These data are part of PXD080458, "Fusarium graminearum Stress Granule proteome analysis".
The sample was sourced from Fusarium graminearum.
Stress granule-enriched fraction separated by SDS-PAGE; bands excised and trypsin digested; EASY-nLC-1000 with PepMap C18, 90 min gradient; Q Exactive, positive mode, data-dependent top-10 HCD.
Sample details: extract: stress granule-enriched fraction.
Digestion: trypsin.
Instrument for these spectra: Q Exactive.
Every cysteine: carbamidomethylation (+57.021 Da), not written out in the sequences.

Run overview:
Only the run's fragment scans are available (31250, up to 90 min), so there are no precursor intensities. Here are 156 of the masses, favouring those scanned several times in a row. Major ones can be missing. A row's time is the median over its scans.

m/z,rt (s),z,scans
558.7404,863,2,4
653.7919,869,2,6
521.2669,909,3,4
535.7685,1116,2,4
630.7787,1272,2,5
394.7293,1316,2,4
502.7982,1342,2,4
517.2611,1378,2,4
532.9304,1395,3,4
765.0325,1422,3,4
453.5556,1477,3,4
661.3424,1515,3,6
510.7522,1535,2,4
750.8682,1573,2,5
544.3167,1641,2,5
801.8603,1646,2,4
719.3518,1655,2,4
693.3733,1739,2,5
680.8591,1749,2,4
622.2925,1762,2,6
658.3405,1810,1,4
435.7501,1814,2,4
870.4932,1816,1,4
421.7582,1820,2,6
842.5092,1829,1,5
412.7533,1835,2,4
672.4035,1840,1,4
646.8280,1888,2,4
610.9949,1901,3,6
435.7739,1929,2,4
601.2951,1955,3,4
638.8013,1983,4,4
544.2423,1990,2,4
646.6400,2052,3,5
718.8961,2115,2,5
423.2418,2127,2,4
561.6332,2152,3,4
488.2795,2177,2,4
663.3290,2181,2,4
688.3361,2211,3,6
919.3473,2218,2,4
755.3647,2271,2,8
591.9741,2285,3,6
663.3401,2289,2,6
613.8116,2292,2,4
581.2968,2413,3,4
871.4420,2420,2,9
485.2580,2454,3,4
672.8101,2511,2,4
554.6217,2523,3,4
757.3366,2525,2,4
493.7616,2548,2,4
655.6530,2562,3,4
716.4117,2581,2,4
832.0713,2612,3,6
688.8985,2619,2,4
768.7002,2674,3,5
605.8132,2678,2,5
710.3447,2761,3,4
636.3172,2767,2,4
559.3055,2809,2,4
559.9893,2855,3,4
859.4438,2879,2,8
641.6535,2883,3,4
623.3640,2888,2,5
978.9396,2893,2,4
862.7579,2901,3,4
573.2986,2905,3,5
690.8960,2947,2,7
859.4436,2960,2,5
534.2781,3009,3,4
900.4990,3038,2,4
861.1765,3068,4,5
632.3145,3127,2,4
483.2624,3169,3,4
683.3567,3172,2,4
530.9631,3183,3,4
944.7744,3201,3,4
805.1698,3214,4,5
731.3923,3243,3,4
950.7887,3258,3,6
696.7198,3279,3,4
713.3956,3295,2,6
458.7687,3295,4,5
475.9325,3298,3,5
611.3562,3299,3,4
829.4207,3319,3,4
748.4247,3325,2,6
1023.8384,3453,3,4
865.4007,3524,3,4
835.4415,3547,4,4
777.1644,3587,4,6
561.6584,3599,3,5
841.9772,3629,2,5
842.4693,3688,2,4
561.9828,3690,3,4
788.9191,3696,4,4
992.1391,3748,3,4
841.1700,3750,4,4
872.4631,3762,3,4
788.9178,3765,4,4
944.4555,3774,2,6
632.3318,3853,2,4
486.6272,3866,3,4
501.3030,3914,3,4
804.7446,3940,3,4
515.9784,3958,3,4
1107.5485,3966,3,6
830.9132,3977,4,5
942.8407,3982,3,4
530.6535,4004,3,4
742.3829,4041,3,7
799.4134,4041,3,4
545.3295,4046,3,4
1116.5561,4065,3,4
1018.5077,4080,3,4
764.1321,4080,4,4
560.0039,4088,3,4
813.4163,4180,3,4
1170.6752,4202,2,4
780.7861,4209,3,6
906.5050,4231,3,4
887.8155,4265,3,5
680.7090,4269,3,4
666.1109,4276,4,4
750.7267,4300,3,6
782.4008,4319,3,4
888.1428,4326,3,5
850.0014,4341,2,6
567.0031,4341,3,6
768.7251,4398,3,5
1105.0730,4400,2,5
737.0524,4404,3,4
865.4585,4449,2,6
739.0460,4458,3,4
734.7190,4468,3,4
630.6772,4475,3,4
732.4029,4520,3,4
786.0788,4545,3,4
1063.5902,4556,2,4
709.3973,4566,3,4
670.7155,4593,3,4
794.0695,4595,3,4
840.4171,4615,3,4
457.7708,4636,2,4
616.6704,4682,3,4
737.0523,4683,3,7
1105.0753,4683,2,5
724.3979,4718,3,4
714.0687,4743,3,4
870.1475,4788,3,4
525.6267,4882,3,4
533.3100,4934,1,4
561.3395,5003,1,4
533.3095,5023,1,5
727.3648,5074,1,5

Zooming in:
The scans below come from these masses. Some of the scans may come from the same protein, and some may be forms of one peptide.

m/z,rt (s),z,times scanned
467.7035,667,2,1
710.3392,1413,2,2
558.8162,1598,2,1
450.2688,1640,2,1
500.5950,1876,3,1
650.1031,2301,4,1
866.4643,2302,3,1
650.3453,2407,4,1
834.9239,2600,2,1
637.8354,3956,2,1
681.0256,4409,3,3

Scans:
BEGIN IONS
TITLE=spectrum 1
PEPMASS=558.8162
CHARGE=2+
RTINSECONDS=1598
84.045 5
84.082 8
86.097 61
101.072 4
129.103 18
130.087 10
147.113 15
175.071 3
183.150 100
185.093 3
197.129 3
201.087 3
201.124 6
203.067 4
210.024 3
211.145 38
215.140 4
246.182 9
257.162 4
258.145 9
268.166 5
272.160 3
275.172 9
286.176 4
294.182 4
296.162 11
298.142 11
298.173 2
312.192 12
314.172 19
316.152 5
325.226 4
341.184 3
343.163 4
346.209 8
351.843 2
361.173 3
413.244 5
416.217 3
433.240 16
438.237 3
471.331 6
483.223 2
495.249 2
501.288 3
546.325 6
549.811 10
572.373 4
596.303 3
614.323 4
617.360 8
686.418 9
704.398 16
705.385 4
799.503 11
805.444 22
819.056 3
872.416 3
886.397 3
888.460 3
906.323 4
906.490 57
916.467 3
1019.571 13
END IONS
Annotation: 84.045 immonium Q-NH3, 84.082 immonium K-NH3, 86.097 immonium L/I, 101.072 immonium Q, 129.103 y1-H2O, 130.087 y1-NH3, 147.113 y1, 183.150 a2, 197.129 internal-LT-H2O, 201.124 internal-LS, 211.145 b2, 215.140 internal-LT, 257.162 y2-H2O, 258.145 y2-NH3, 272.160 internal-SAL, 275.172 y2, 294.182 b3-H2O, 312.192 b3, 346.209 y3, 361.173 internal-TTSA, 413.244 b4, 416.217 y4-NH3, 433.240 y4, 501.288 y10-H2O++, 546.325 y5, 549.811 prec-H2O++, 617.360 y6, 704.398 y7, 805.444 y8, 906.490 y9, 1019.571 y10
Plausible peptides: {"PLTTSALSAQK": "confident, 99%"}
From: 3'(2'),5'-bisphosphate nucleotidase (FUG_LOCUS187954, A0A2H3FHT7, Gibberella zeae)

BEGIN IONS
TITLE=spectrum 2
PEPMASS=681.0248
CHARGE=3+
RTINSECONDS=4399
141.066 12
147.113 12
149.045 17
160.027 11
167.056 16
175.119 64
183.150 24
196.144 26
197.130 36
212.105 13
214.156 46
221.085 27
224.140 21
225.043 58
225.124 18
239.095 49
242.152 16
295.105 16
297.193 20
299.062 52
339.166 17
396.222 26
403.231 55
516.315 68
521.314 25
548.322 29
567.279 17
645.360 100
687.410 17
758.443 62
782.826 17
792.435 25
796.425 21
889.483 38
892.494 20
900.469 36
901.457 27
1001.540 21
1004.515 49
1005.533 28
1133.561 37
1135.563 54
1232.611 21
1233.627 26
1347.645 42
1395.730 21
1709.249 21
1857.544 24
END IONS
Annotation: 175.119 y1, 212.105 internal-GGP, 214.156 a2, 224.140 b2-H2O, 225.124 b2-NH3, 242.152 b2, 339.166 b4-NH3, 396.222 b8-H2O++, 403.231 y3, 516.315 y4, 548.322 b6-H2O, 567.279 y9++, 645.360 y5, 758.443 y6, 792.435 b8-NH3, 889.483 y7, 900.469 y16++, 1004.515 y8, 1133.561 y9, 1135.563 b11-NH3, 1232.611 y10, 1347.645 y11
Plausible peptides: {"QLGGPIKDVEDMLELIDR": "confident, 99%"}
From: 3'(2'),5'-bisphosphate nucleotidase (FUG_LOCUS187954, A0A2H3FHT7, Gibberella zeae)

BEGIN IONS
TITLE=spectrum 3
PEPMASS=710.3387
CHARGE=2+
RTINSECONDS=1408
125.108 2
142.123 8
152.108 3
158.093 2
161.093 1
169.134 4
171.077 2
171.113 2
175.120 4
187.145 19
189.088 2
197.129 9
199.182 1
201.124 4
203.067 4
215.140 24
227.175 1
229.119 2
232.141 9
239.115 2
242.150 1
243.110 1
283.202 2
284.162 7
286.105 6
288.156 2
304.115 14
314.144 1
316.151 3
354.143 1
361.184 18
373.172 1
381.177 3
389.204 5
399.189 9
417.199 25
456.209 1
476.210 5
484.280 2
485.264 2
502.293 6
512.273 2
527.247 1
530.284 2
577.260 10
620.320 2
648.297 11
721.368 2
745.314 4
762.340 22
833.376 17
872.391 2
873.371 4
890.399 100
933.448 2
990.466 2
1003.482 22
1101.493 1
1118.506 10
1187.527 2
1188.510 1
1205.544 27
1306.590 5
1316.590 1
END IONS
Annotation: 158.093 y1-NH3, 161.093 internal-TS-CO, 171.077 internal-TS-H2O, 171.113 internal-IG, 175.120 y1, 187.145 a2, 189.088 internal-TS, 197.129 b2-H2O, 201.124 internal-DI-CO, 203.067 internal-SD, 215.140 b2, 229.119 internal-DI, 232.141 y2, 242.150 internal-IGA, 243.110 internal-GAN, 284.162 b3-H2O, 286.105 internal-TSD-H2O, 304.115 internal-TSD, 314.144 internal-GANA, 316.151 internal-SDI, 361.184 y3, 373.172 internal-SDIG, 389.204 a4, 399.189 b4-H2O, 417.199 b4, 476.210 y4, 512.273 b5-H2O, 530.284 b5, 577.260 y5, 648.297 y6, 745.314 y7-NH3, 762.340 y7, 833.376 y8, 872.391 y9-H2O, 873.371 y9-NH3, 890.399 y9, 1003.482 y10, 1101.493 y11-NH3, 1118.506 y11, 1187.527 y12-H2O, 1188.510 y12-NH3, 1205.544 y12, 1306.590 y13
Plausible peptides: {"LTSDIGANATDEGR": "confident, 99%"}
From: 3'(2'),5'-bisphosphate nucleotidase (FUG_LOCUS187954, A0A2H3FHT7, Gibberella zeae)

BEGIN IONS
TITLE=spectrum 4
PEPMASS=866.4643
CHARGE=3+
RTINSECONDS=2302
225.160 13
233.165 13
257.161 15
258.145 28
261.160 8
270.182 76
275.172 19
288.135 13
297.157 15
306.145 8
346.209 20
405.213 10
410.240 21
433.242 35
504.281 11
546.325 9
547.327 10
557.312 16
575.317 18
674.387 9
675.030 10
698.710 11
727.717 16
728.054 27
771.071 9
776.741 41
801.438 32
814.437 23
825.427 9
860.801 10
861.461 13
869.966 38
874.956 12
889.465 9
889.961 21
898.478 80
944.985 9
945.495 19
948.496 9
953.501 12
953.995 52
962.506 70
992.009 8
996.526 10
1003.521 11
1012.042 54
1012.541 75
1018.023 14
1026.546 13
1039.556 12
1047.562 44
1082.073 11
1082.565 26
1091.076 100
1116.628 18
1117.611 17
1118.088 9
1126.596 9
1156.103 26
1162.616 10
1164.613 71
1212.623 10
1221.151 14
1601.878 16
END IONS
Compared with scan 1, this peptide measures about 1480.75 Da heavier. The peaks in common include that scan's y2, y3, y4 and y5.
Annotation: 233.165 internal-IF-CO, 257.161 y2-H2O, 258.145 y2-NH3, 261.160 internal-IF, 270.182 b3, 275.172 y2, 288.135 internal-FSA-H2O, 306.145 internal-FSA, 346.209 y3, 405.213 internal-FSAV, 433.242 y4, 504.281 b5, 546.325 y5, 547.327 a6, 557.312 b6-H2O, 575.317 b6, 674.387 b7, 776.741 y23+++, 801.438 y16++, 814.437 y24+++, 860.801 prec-NH3+++, 861.461 y17-NH3++, 869.966 y17++, 889.465 y9-NH3, 889.961 y18-NH3++, 898.478 y18++, 953.501 y19-H2O++, 953.995 y19-NH3++, 962.506 y19++, 996.526 b10, 1003.521 y20-NH3++, 1012.042 y20++, 1012.541 y20++ isotope, 1018.023 b21-NH3++, 1026.546 b21++, 1047.562 y21++, 1082.073 y22-H2O++, 1082.565 y22-NH3++, 1091.076 y22++, 1116.628 y11, 1118.088 b23-NH3++, 1126.596 b23++, 1156.103 y23-NH3++, 1164.613 y23++, 1221.151 y24++, 1601.878 y16
Plausible peptides: {"GVIFSAVQGHGANSRPLTTSALSAQK": "confident, 99%"}
From: 3'(2'),5'-bisphosphate nucleotidase (FUG_LOCUS187954, A0A2H3FHT7, Gibberella zeae)

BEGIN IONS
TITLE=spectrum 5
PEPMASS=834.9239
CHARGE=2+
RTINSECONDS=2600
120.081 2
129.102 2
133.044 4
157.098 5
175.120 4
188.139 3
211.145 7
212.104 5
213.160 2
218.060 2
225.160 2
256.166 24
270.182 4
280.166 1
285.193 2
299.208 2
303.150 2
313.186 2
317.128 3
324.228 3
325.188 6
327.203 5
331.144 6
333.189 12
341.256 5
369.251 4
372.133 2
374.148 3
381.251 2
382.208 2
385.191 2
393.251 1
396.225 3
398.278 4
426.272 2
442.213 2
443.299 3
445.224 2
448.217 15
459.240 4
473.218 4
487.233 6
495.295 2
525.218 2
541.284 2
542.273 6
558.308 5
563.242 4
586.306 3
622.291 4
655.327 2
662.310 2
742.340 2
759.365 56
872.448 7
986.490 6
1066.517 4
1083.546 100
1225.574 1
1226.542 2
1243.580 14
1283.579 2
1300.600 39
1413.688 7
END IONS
Annotation: 129.102 a2, 133.044 immonium C(cam), 157.098 b2, 175.120 y1, 211.145 internal-LP, 212.104 internal-PN, 213.160 internal-VL, 218.060 internal-GC, 256.166 b3, 270.182 internal-GVL, 325.188 internal-PNL, 327.203 internal-GVLG, 331.144 internal-LGC, 333.189 y3, 341.256 a4, 369.251 b4, 372.133 internal-CPN, 398.278 a5, 426.272 b5, 448.217 y4, 542.273 y10++, 558.308 a6, 563.242 y5, 586.306 b6, 622.291 y11++, 662.310 y6, 742.340 y7-NH3, 759.365 y7, 872.448 y8, 986.490 y9, 1066.517 y10-NH3, 1083.546 y10, 1225.574 y11-H2O, 1226.542 y11-NH3, 1243.580 y11, 1283.579 y12-NH3, 1300.600 y12, 1413.688 y13
Plausible peptides: {"VGVLGCPNLPVDDSAR": "confident, 99%"}
From: 3'(2'),5'-bisphosphate nucleotidase (FUG_LOCUS187954, A0A2H3FHT7, Gibberella zeae)

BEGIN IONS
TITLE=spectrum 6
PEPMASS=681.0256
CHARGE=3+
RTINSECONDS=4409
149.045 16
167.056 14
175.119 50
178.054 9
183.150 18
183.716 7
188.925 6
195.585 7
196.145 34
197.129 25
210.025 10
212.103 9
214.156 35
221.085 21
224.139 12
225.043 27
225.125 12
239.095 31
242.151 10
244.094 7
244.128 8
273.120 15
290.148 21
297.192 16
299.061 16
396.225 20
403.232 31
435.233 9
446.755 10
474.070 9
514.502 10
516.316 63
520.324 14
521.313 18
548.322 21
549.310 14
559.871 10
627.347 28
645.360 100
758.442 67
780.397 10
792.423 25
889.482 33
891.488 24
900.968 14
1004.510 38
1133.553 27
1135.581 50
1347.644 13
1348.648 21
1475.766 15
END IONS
The same precursor as scan 2 and at about the same time. The peaks in common include scan 2's y3, y4, y5, y6, y7, y8, y9 and y11.
Annotation: 175.119 y1, 212.103 internal-GGP, 214.156 a2, 224.139 b2-H2O, 225.125 b2-NH3, 242.151 b2, 244.128 internal-KD, 273.120 y2-NH3, 290.148 y2, 396.225 b8-H2O++, 403.232 y3, 435.233 b5-H2O, 516.316 y4, 548.322 b6-H2O, 549.310 b6-NH3, 627.347 y5-H2O, 645.360 y5, 758.442 y6, 792.423 b8-NH3, 889.482 y7, 891.488 b9-NH3, 1004.510 y8, 1133.553 y9, 1347.644 y11, 1348.648 y11 isotope
Plausible peptides: {"QLGGPIKDVEDMLELIDR": "confident, 99%"}
From: 3'(2'),5'-bisphosphate nucleotidase (FUG_LOCUS187954, A0A2H3FHT7, Gibberella zeae)

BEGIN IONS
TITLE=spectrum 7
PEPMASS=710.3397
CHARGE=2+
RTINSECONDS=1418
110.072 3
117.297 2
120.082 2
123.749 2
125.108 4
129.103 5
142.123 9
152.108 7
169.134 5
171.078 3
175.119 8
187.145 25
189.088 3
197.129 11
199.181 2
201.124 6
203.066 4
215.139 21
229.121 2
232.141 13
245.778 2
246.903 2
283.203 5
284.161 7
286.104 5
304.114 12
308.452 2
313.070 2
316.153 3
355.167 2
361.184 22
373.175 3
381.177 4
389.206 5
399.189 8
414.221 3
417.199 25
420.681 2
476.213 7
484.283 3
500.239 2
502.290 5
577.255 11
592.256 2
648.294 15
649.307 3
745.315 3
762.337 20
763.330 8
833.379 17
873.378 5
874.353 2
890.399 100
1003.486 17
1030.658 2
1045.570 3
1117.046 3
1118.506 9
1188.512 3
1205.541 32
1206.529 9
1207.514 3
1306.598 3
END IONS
Same precursor as scan 3 and at about the same time. Shared peaks include that scan's y6, y7, y8, y9, y10, y11, y12 and y13.
Annotation: 171.078 internal-TS-H2O, 175.119 y1, 187.145 a2, 189.088 internal-TS, 197.129 b2-H2O, 201.124 internal-DI-CO, 203.066 internal-SD, 215.139 b2, 229.121 internal-DI, 232.141 y2, 284.161 b3-H2O, 286.104 internal-TSD-H2O, 304.114 internal-TSD, 316.153 internal-SDI, 361.184 y3, 373.175 internal-SDIG, 389.206 a4, 399.189 b4-H2O, 417.199 b4, 476.213 y4, 577.255 y5, 648.294 y6, 745.315 y7-NH3, 762.337 y7, 833.379 y8, 873.378 y9-NH3, 890.399 y9, 1003.486 y10, 1118.506 y11, 1188.512 y12-NH3, 1205.541 y12, 1306.598 y13
Plausible peptides: {"LTSDIGANATDEGR": "confident, 99%"}
From: 3'(2'),5'-bisphosphate nucleotidase (FUG_LOCUS187954, A0A2H3FHT7, Gibberella zeae)

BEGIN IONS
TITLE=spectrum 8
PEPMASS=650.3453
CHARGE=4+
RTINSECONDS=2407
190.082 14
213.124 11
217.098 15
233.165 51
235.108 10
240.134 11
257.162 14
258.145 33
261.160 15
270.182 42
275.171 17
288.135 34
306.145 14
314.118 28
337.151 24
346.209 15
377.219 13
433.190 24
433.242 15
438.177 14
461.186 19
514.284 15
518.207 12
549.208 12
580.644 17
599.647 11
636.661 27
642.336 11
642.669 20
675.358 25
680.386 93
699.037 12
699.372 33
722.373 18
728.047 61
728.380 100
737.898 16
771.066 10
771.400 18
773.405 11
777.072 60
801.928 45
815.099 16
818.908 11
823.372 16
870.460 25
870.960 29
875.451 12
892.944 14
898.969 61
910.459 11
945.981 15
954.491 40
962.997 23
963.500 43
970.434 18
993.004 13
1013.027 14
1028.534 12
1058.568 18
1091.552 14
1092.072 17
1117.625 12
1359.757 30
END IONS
Relative to scan 4, the neutral mass is about 0.98 Da heavier. Recurring here: that scan's b3, y2, y3 and y4. Moved by the same mass, divided by the ion's charge: that scan's y16++ to 801.928, y17++ to 870.460, y18++ to 898.969, y19++ to 962.997, y23+++ to 777.072.
Annotation: 217.098 internal-FS-H2O, 233.165 internal-IF-CO, 235.108 internal-FS, 257.162 y2-H2O, 258.145 y2-NH3, 261.160 internal-IF, 270.182 b3, 275.171 y2, 288.135 internal-FSA-H2O, 306.145 internal-FSA, 346.209 y3, 433.242 y4, 580.644 y17+++, 599.647 y18+++, 642.336 y19+++, 642.669 y19+++ isotope, 675.358 y20+++, 680.386 y13++, 699.037 y21+++, 728.047 y22+++, 728.380 y22+++ isotope, 737.898 y14++, 777.072 y23+++, 801.928 y16++, 870.460 y17++, 870.960 y17++ isotope, 898.969 y18++, 954.491 y19-NH3++, 962.997 y19++, 963.500 y19++ isotope, 1359.757 y13
Plausible peptides: {"GVIFSAVQGHGAN(deam)SRPLTTSALSAQK": "confident, 98%"}
From: 3'(2'),5'-bisphosphate nucleotidase (FUG_LOCUS187954, A0A2H3FHT7, Gibberella zeae)

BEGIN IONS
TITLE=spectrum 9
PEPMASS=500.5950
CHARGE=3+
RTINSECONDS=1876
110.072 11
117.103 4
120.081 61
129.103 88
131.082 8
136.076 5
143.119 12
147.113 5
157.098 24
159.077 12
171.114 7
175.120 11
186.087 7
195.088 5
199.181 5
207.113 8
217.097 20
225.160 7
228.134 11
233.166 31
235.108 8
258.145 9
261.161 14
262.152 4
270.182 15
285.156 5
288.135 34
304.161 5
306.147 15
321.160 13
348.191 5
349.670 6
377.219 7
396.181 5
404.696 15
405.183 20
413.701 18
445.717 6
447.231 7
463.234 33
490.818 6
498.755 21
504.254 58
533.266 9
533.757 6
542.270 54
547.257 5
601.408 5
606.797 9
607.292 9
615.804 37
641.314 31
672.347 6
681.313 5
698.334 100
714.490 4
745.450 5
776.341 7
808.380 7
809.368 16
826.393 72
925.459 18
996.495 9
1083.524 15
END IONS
Against scan 4, the neutral mass is about 1097.61 Da lighter. The peaks in common include scan 4's b3. Shifted by that mass, divided by the ion's charge: that scan's y17++ to 321.160 (y6++ here), y18++ to 349.670 (y7++ here), y19++ to 413.701 (y8++ here), y20++ to 463.234 (y9++ here), y21++ to 498.755 (y10++ here).
Annotation: 110.072 immonium H, 120.081 immonium F, 129.103 a2, 131.082 internal-SA-CO, 143.119 internal-AV-CO, 157.098 b2, 159.077 internal-SA, 171.114 internal-AV, 175.120 y1, 186.087 internal-QG, 195.088 internal-GH, 207.113 internal-FS-CO, 217.097 internal-FS-H2O, 228.134 internal-VQ, 233.166 internal-IF-CO, 235.108 internal-FS, 258.145 internal-SAV, 261.161 internal-IF, 262.152 y2, 270.182 b3, 285.156 internal-VQG, 288.135 internal-FSA-H2O, 306.147 internal-FSA, 321.160 y6++, 348.191 internal-IFS, 349.670 y7++, 404.696 y8-H2O++, 405.183 y8-NH3++, 413.701 y8++, 447.231 y4, 463.234 y9++, 498.755 y10++, 504.254 y5, 533.266 y11-H2O++, 533.757 y11-NH3++, 542.270 y11++, 606.797 y12-H2O++, 607.292 y12-NH3++, 615.804 y12++, 641.314 y6, 672.347 y13++, 681.313 y7-NH3, 698.334 y7, 808.380 y8-H2O, 809.368 y8-NH3, 826.393 y8, 925.459 y9, 996.495 y10, 1083.524 y11
Plausible peptides: {"GVIFSAVQGHGANSR": "confident, 99%"}
From: 3'(2'),5'-bisphosphate nucleotidase (FUG_LOCUS187954, A0A2H3FHT7, Gibberella zeae)

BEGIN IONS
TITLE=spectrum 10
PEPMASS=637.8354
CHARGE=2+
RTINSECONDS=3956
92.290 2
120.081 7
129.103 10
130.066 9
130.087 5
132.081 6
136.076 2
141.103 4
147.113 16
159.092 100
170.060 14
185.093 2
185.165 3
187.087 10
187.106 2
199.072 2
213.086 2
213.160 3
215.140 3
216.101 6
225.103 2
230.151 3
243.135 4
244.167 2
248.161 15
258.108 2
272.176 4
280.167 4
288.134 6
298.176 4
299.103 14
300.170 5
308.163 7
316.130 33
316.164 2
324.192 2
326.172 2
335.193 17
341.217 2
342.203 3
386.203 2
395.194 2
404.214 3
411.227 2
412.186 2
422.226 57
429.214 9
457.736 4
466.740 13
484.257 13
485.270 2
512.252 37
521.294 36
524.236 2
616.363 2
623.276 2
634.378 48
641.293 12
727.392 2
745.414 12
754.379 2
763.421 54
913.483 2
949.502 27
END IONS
Annotation: 129.103 y1-H2O, 130.087 y1-NH3, 147.113 y1, 159.092 immonium W, 185.093 a2, 185.165 internal-LV-CO, 213.086 b2, 213.160 internal-LV, 215.140 internal-TI, 230.151 y2-H2O, 243.135 internal-EL, 248.161 y2, 272.176 internal-IW-CO, 288.134 internal-WE-CO, 298.176 a3, 300.170 internal-IW, 308.163 b3-H2O, 316.130 internal-WE, 324.192 internal-ELV-H2O, 326.172 b3, 335.193 y3, 342.203 internal-ELV, 404.214 y4-H2O, 422.226 y4, 429.214 internal-IWE, 466.740 y8-NH3++, 484.257 a4, 512.252 b4, 521.294 y5, 616.363 y6-H2O, 634.378 y6, 641.293 b5, 745.414 y7-H2O, 754.379 b6, 763.421 y7, 949.502 y8
Plausible peptides: {"(pyro)-QTIWELVSSTK": "confident, 99%"}
From: 3'(2'),5'-bisphosphate nucleotidase (FUG_LOCUS187954, A0A2H3FHT7, Gibberella zeae)

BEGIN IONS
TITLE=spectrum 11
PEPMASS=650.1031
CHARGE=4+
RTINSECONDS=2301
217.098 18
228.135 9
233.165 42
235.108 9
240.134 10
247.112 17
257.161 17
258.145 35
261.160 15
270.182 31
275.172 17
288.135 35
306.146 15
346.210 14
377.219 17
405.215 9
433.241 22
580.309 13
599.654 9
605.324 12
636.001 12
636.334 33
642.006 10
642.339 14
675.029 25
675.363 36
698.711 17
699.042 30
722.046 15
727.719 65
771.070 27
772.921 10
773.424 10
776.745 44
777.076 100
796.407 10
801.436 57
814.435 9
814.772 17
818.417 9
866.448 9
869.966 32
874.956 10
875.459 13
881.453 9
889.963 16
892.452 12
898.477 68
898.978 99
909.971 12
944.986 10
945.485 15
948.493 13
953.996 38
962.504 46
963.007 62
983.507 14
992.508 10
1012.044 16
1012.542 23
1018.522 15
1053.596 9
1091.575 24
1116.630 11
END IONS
Same neutral mass as scan 4, in a different charge state and at about the same time. Recurring here: that scan's y11, y16++, y17++, y18++, y19++, y20++, y23+++ and y24+++.
Annotation: 257.161 y2-H2O, 258.145 y2-NH3, 270.182 b3, 275.172 y2, 288.135 internal-FSA-H2O, 306.146 internal-FSA, 346.210 y3, 405.215 internal-FSAV, 433.241 y4, 580.309 y17+++, 642.006 y19+++, 642.339 y19+++ isotope, 675.029 y20+++, 675.363 y20+++ isotope, 698.711 y21+++, 699.042 y21+++ isotope, 727.719 y22+++, 772.921 y15++, 773.424 y15++ isotope, 776.745 y23+++, 777.076 y23+++ isotope, 801.436 y16++, 814.435 y24+++, 814.772 y24+++ isotope, 869.966 y17++, 889.963 y18-NH3++, 898.477 y18++, 898.978 y18++ isotope, 953.996 y19-NH3++, 962.504 y19++, 963.007 y19++ isotope, 1012.044 y20++, 1012.542 y20++ isotope, 1116.630 y11
Plausible peptides: {"GVIFSAVQGHGANSRPLTTSALSAQK": "confident, 99%"}
From: 3'(2'),5'-bisphosphate nucleotidase (FUG_LOCUS187954, A0A2H3FHT7, Gibberella zeae)

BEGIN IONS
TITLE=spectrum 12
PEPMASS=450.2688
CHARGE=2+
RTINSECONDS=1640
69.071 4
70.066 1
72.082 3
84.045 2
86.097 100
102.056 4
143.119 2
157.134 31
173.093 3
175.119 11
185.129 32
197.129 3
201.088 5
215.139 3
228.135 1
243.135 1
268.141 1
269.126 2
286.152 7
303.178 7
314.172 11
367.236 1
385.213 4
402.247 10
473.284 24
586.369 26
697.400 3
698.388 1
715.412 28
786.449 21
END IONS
Annotation: 72.082 immonium V, 84.045 immonium E-H2O, 86.097 immonium L/I, 102.056 immonium E, 157.134 a2, 173.093 internal-AE-CO, 175.119 y1, 185.129 b2, 201.088 internal-AE, 215.139 internal-EL-CO, 228.135 internal-VQ, 243.135 internal-EL, 286.152 y2-NH3, 303.178 y2, 314.172 b3, 402.247 y3, 473.284 y4, 586.369 y5, 697.400 y6-H2O, 698.388 y6-NH3, 715.412 y6, 786.449 y7
Plausible peptides: {"IAELAVQR": "confident, 99%"}
From: 3'(2'),5'-bisphosphate nucleotidase (FUG_LOCUS187954, A0A2H3FHT7, Gibberella zeae)

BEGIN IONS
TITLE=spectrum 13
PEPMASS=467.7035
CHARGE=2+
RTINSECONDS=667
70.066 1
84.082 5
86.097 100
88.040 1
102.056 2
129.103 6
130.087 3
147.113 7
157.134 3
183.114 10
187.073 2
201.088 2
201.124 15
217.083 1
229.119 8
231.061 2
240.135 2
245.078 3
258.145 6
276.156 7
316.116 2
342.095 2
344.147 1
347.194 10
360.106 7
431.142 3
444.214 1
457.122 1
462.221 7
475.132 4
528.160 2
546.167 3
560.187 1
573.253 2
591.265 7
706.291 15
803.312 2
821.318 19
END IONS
Annotation: 84.082 immonium K-NH3, 86.097 immonium L/I, 88.040 immonium D, 102.056 immonium E, 129.103 y1-H2O, 130.087 y1-NH3, 147.113 y1, 187.073 internal-DA, 201.088 internal-AE, 201.124 a2, 217.083 internal-DE-CO, 229.119 b2, 231.061 internal-DD, 245.078 internal-DE, 258.145 y2-H2O, 276.156 y2, 316.116 internal-EDA, 342.095 internal-DDE-H2O, 344.147 b3, 347.194 y3, 360.106 internal-DDE, 431.142 internal-DEDA, 444.214 y4-H2O, 462.221 y4, 475.132 internal-DDED, 573.253 y5-H2O, 591.265 y5, 706.291 y6, 803.312 y7-H2O, 821.318 y7
Plausible peptides: {"LDDEDAEK": "confident, 99%"}
From: 3'(2'),5'-bisphosphate nucleotidase (FUG_LOCUS187954, A0A2H3FHT7, Gibberella zeae)

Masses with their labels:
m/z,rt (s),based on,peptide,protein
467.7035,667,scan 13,LDDEDAEK,"3'(2'),5'-bisphosphate nucleotidase (A0A2H3FHT7)"
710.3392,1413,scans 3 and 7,LTSDIGANATDEGR,"3'(2'),5'-bisphosphate nucleotidase (A0A2H3FHT7)"
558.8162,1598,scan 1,PLTTSALSAQK,"3'(2'),5'-bisphosphate nucleotidase (A0A2H3FHT7)"
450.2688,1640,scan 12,IAELAVQR,"3'(2'),5'-bisphosphate nucleotidase (A0A2H3FHT7)"
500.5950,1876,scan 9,GVIFSAVQGHGANSR,"3'(2'),5'-bisphosphate nucleotidase (A0A2H3FHT7)"
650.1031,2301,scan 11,GVIFSAVQGHGANSRPLTTSALSAQK,"3'(2'),5'-bisphosphate nucleotidase (A0A2H3FHT7)"
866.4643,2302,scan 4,GVIFSAVQGHGANSRPLTTSALSAQK,"3'(2'),5'-bisphosphate nucleotidase (A0A2H3FHT7)"
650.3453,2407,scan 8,GVIFSAVQGHGAN(deam)SRPLTTSALSAQK,"3'(2'),5'-bisphosphate nucleotidase (A0A2H3FHT7)"
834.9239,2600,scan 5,VGVLGCPNLPVDDSAR,"3'(2'),5'-bisphosphate nucleotidase (A0A2H3FHT7)"
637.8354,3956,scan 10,(pyro)-QTIWELVSSTK,"3'(2'),5'-bisphosphate nucleotidase (A0A2H3FHT7)"
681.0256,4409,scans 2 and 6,QLGGPIKDVEDMLELIDR,"3'(2'),5'-bisphosphate nucleotidase (A0A2H3FHT7)"

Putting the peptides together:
- Scans 1, 2, 3, 4, 5, 6, 7, 8, 9, 10, 11, 12 and 13: 9 peptides of 3'(2'),5'-bisphosphate nucleotidase (FUG_LOCUS187954, A0A2H3FHT7, Gibberella zeae). These scans cover residues 12-19, 85-121 and 164-219 of its 357 residues.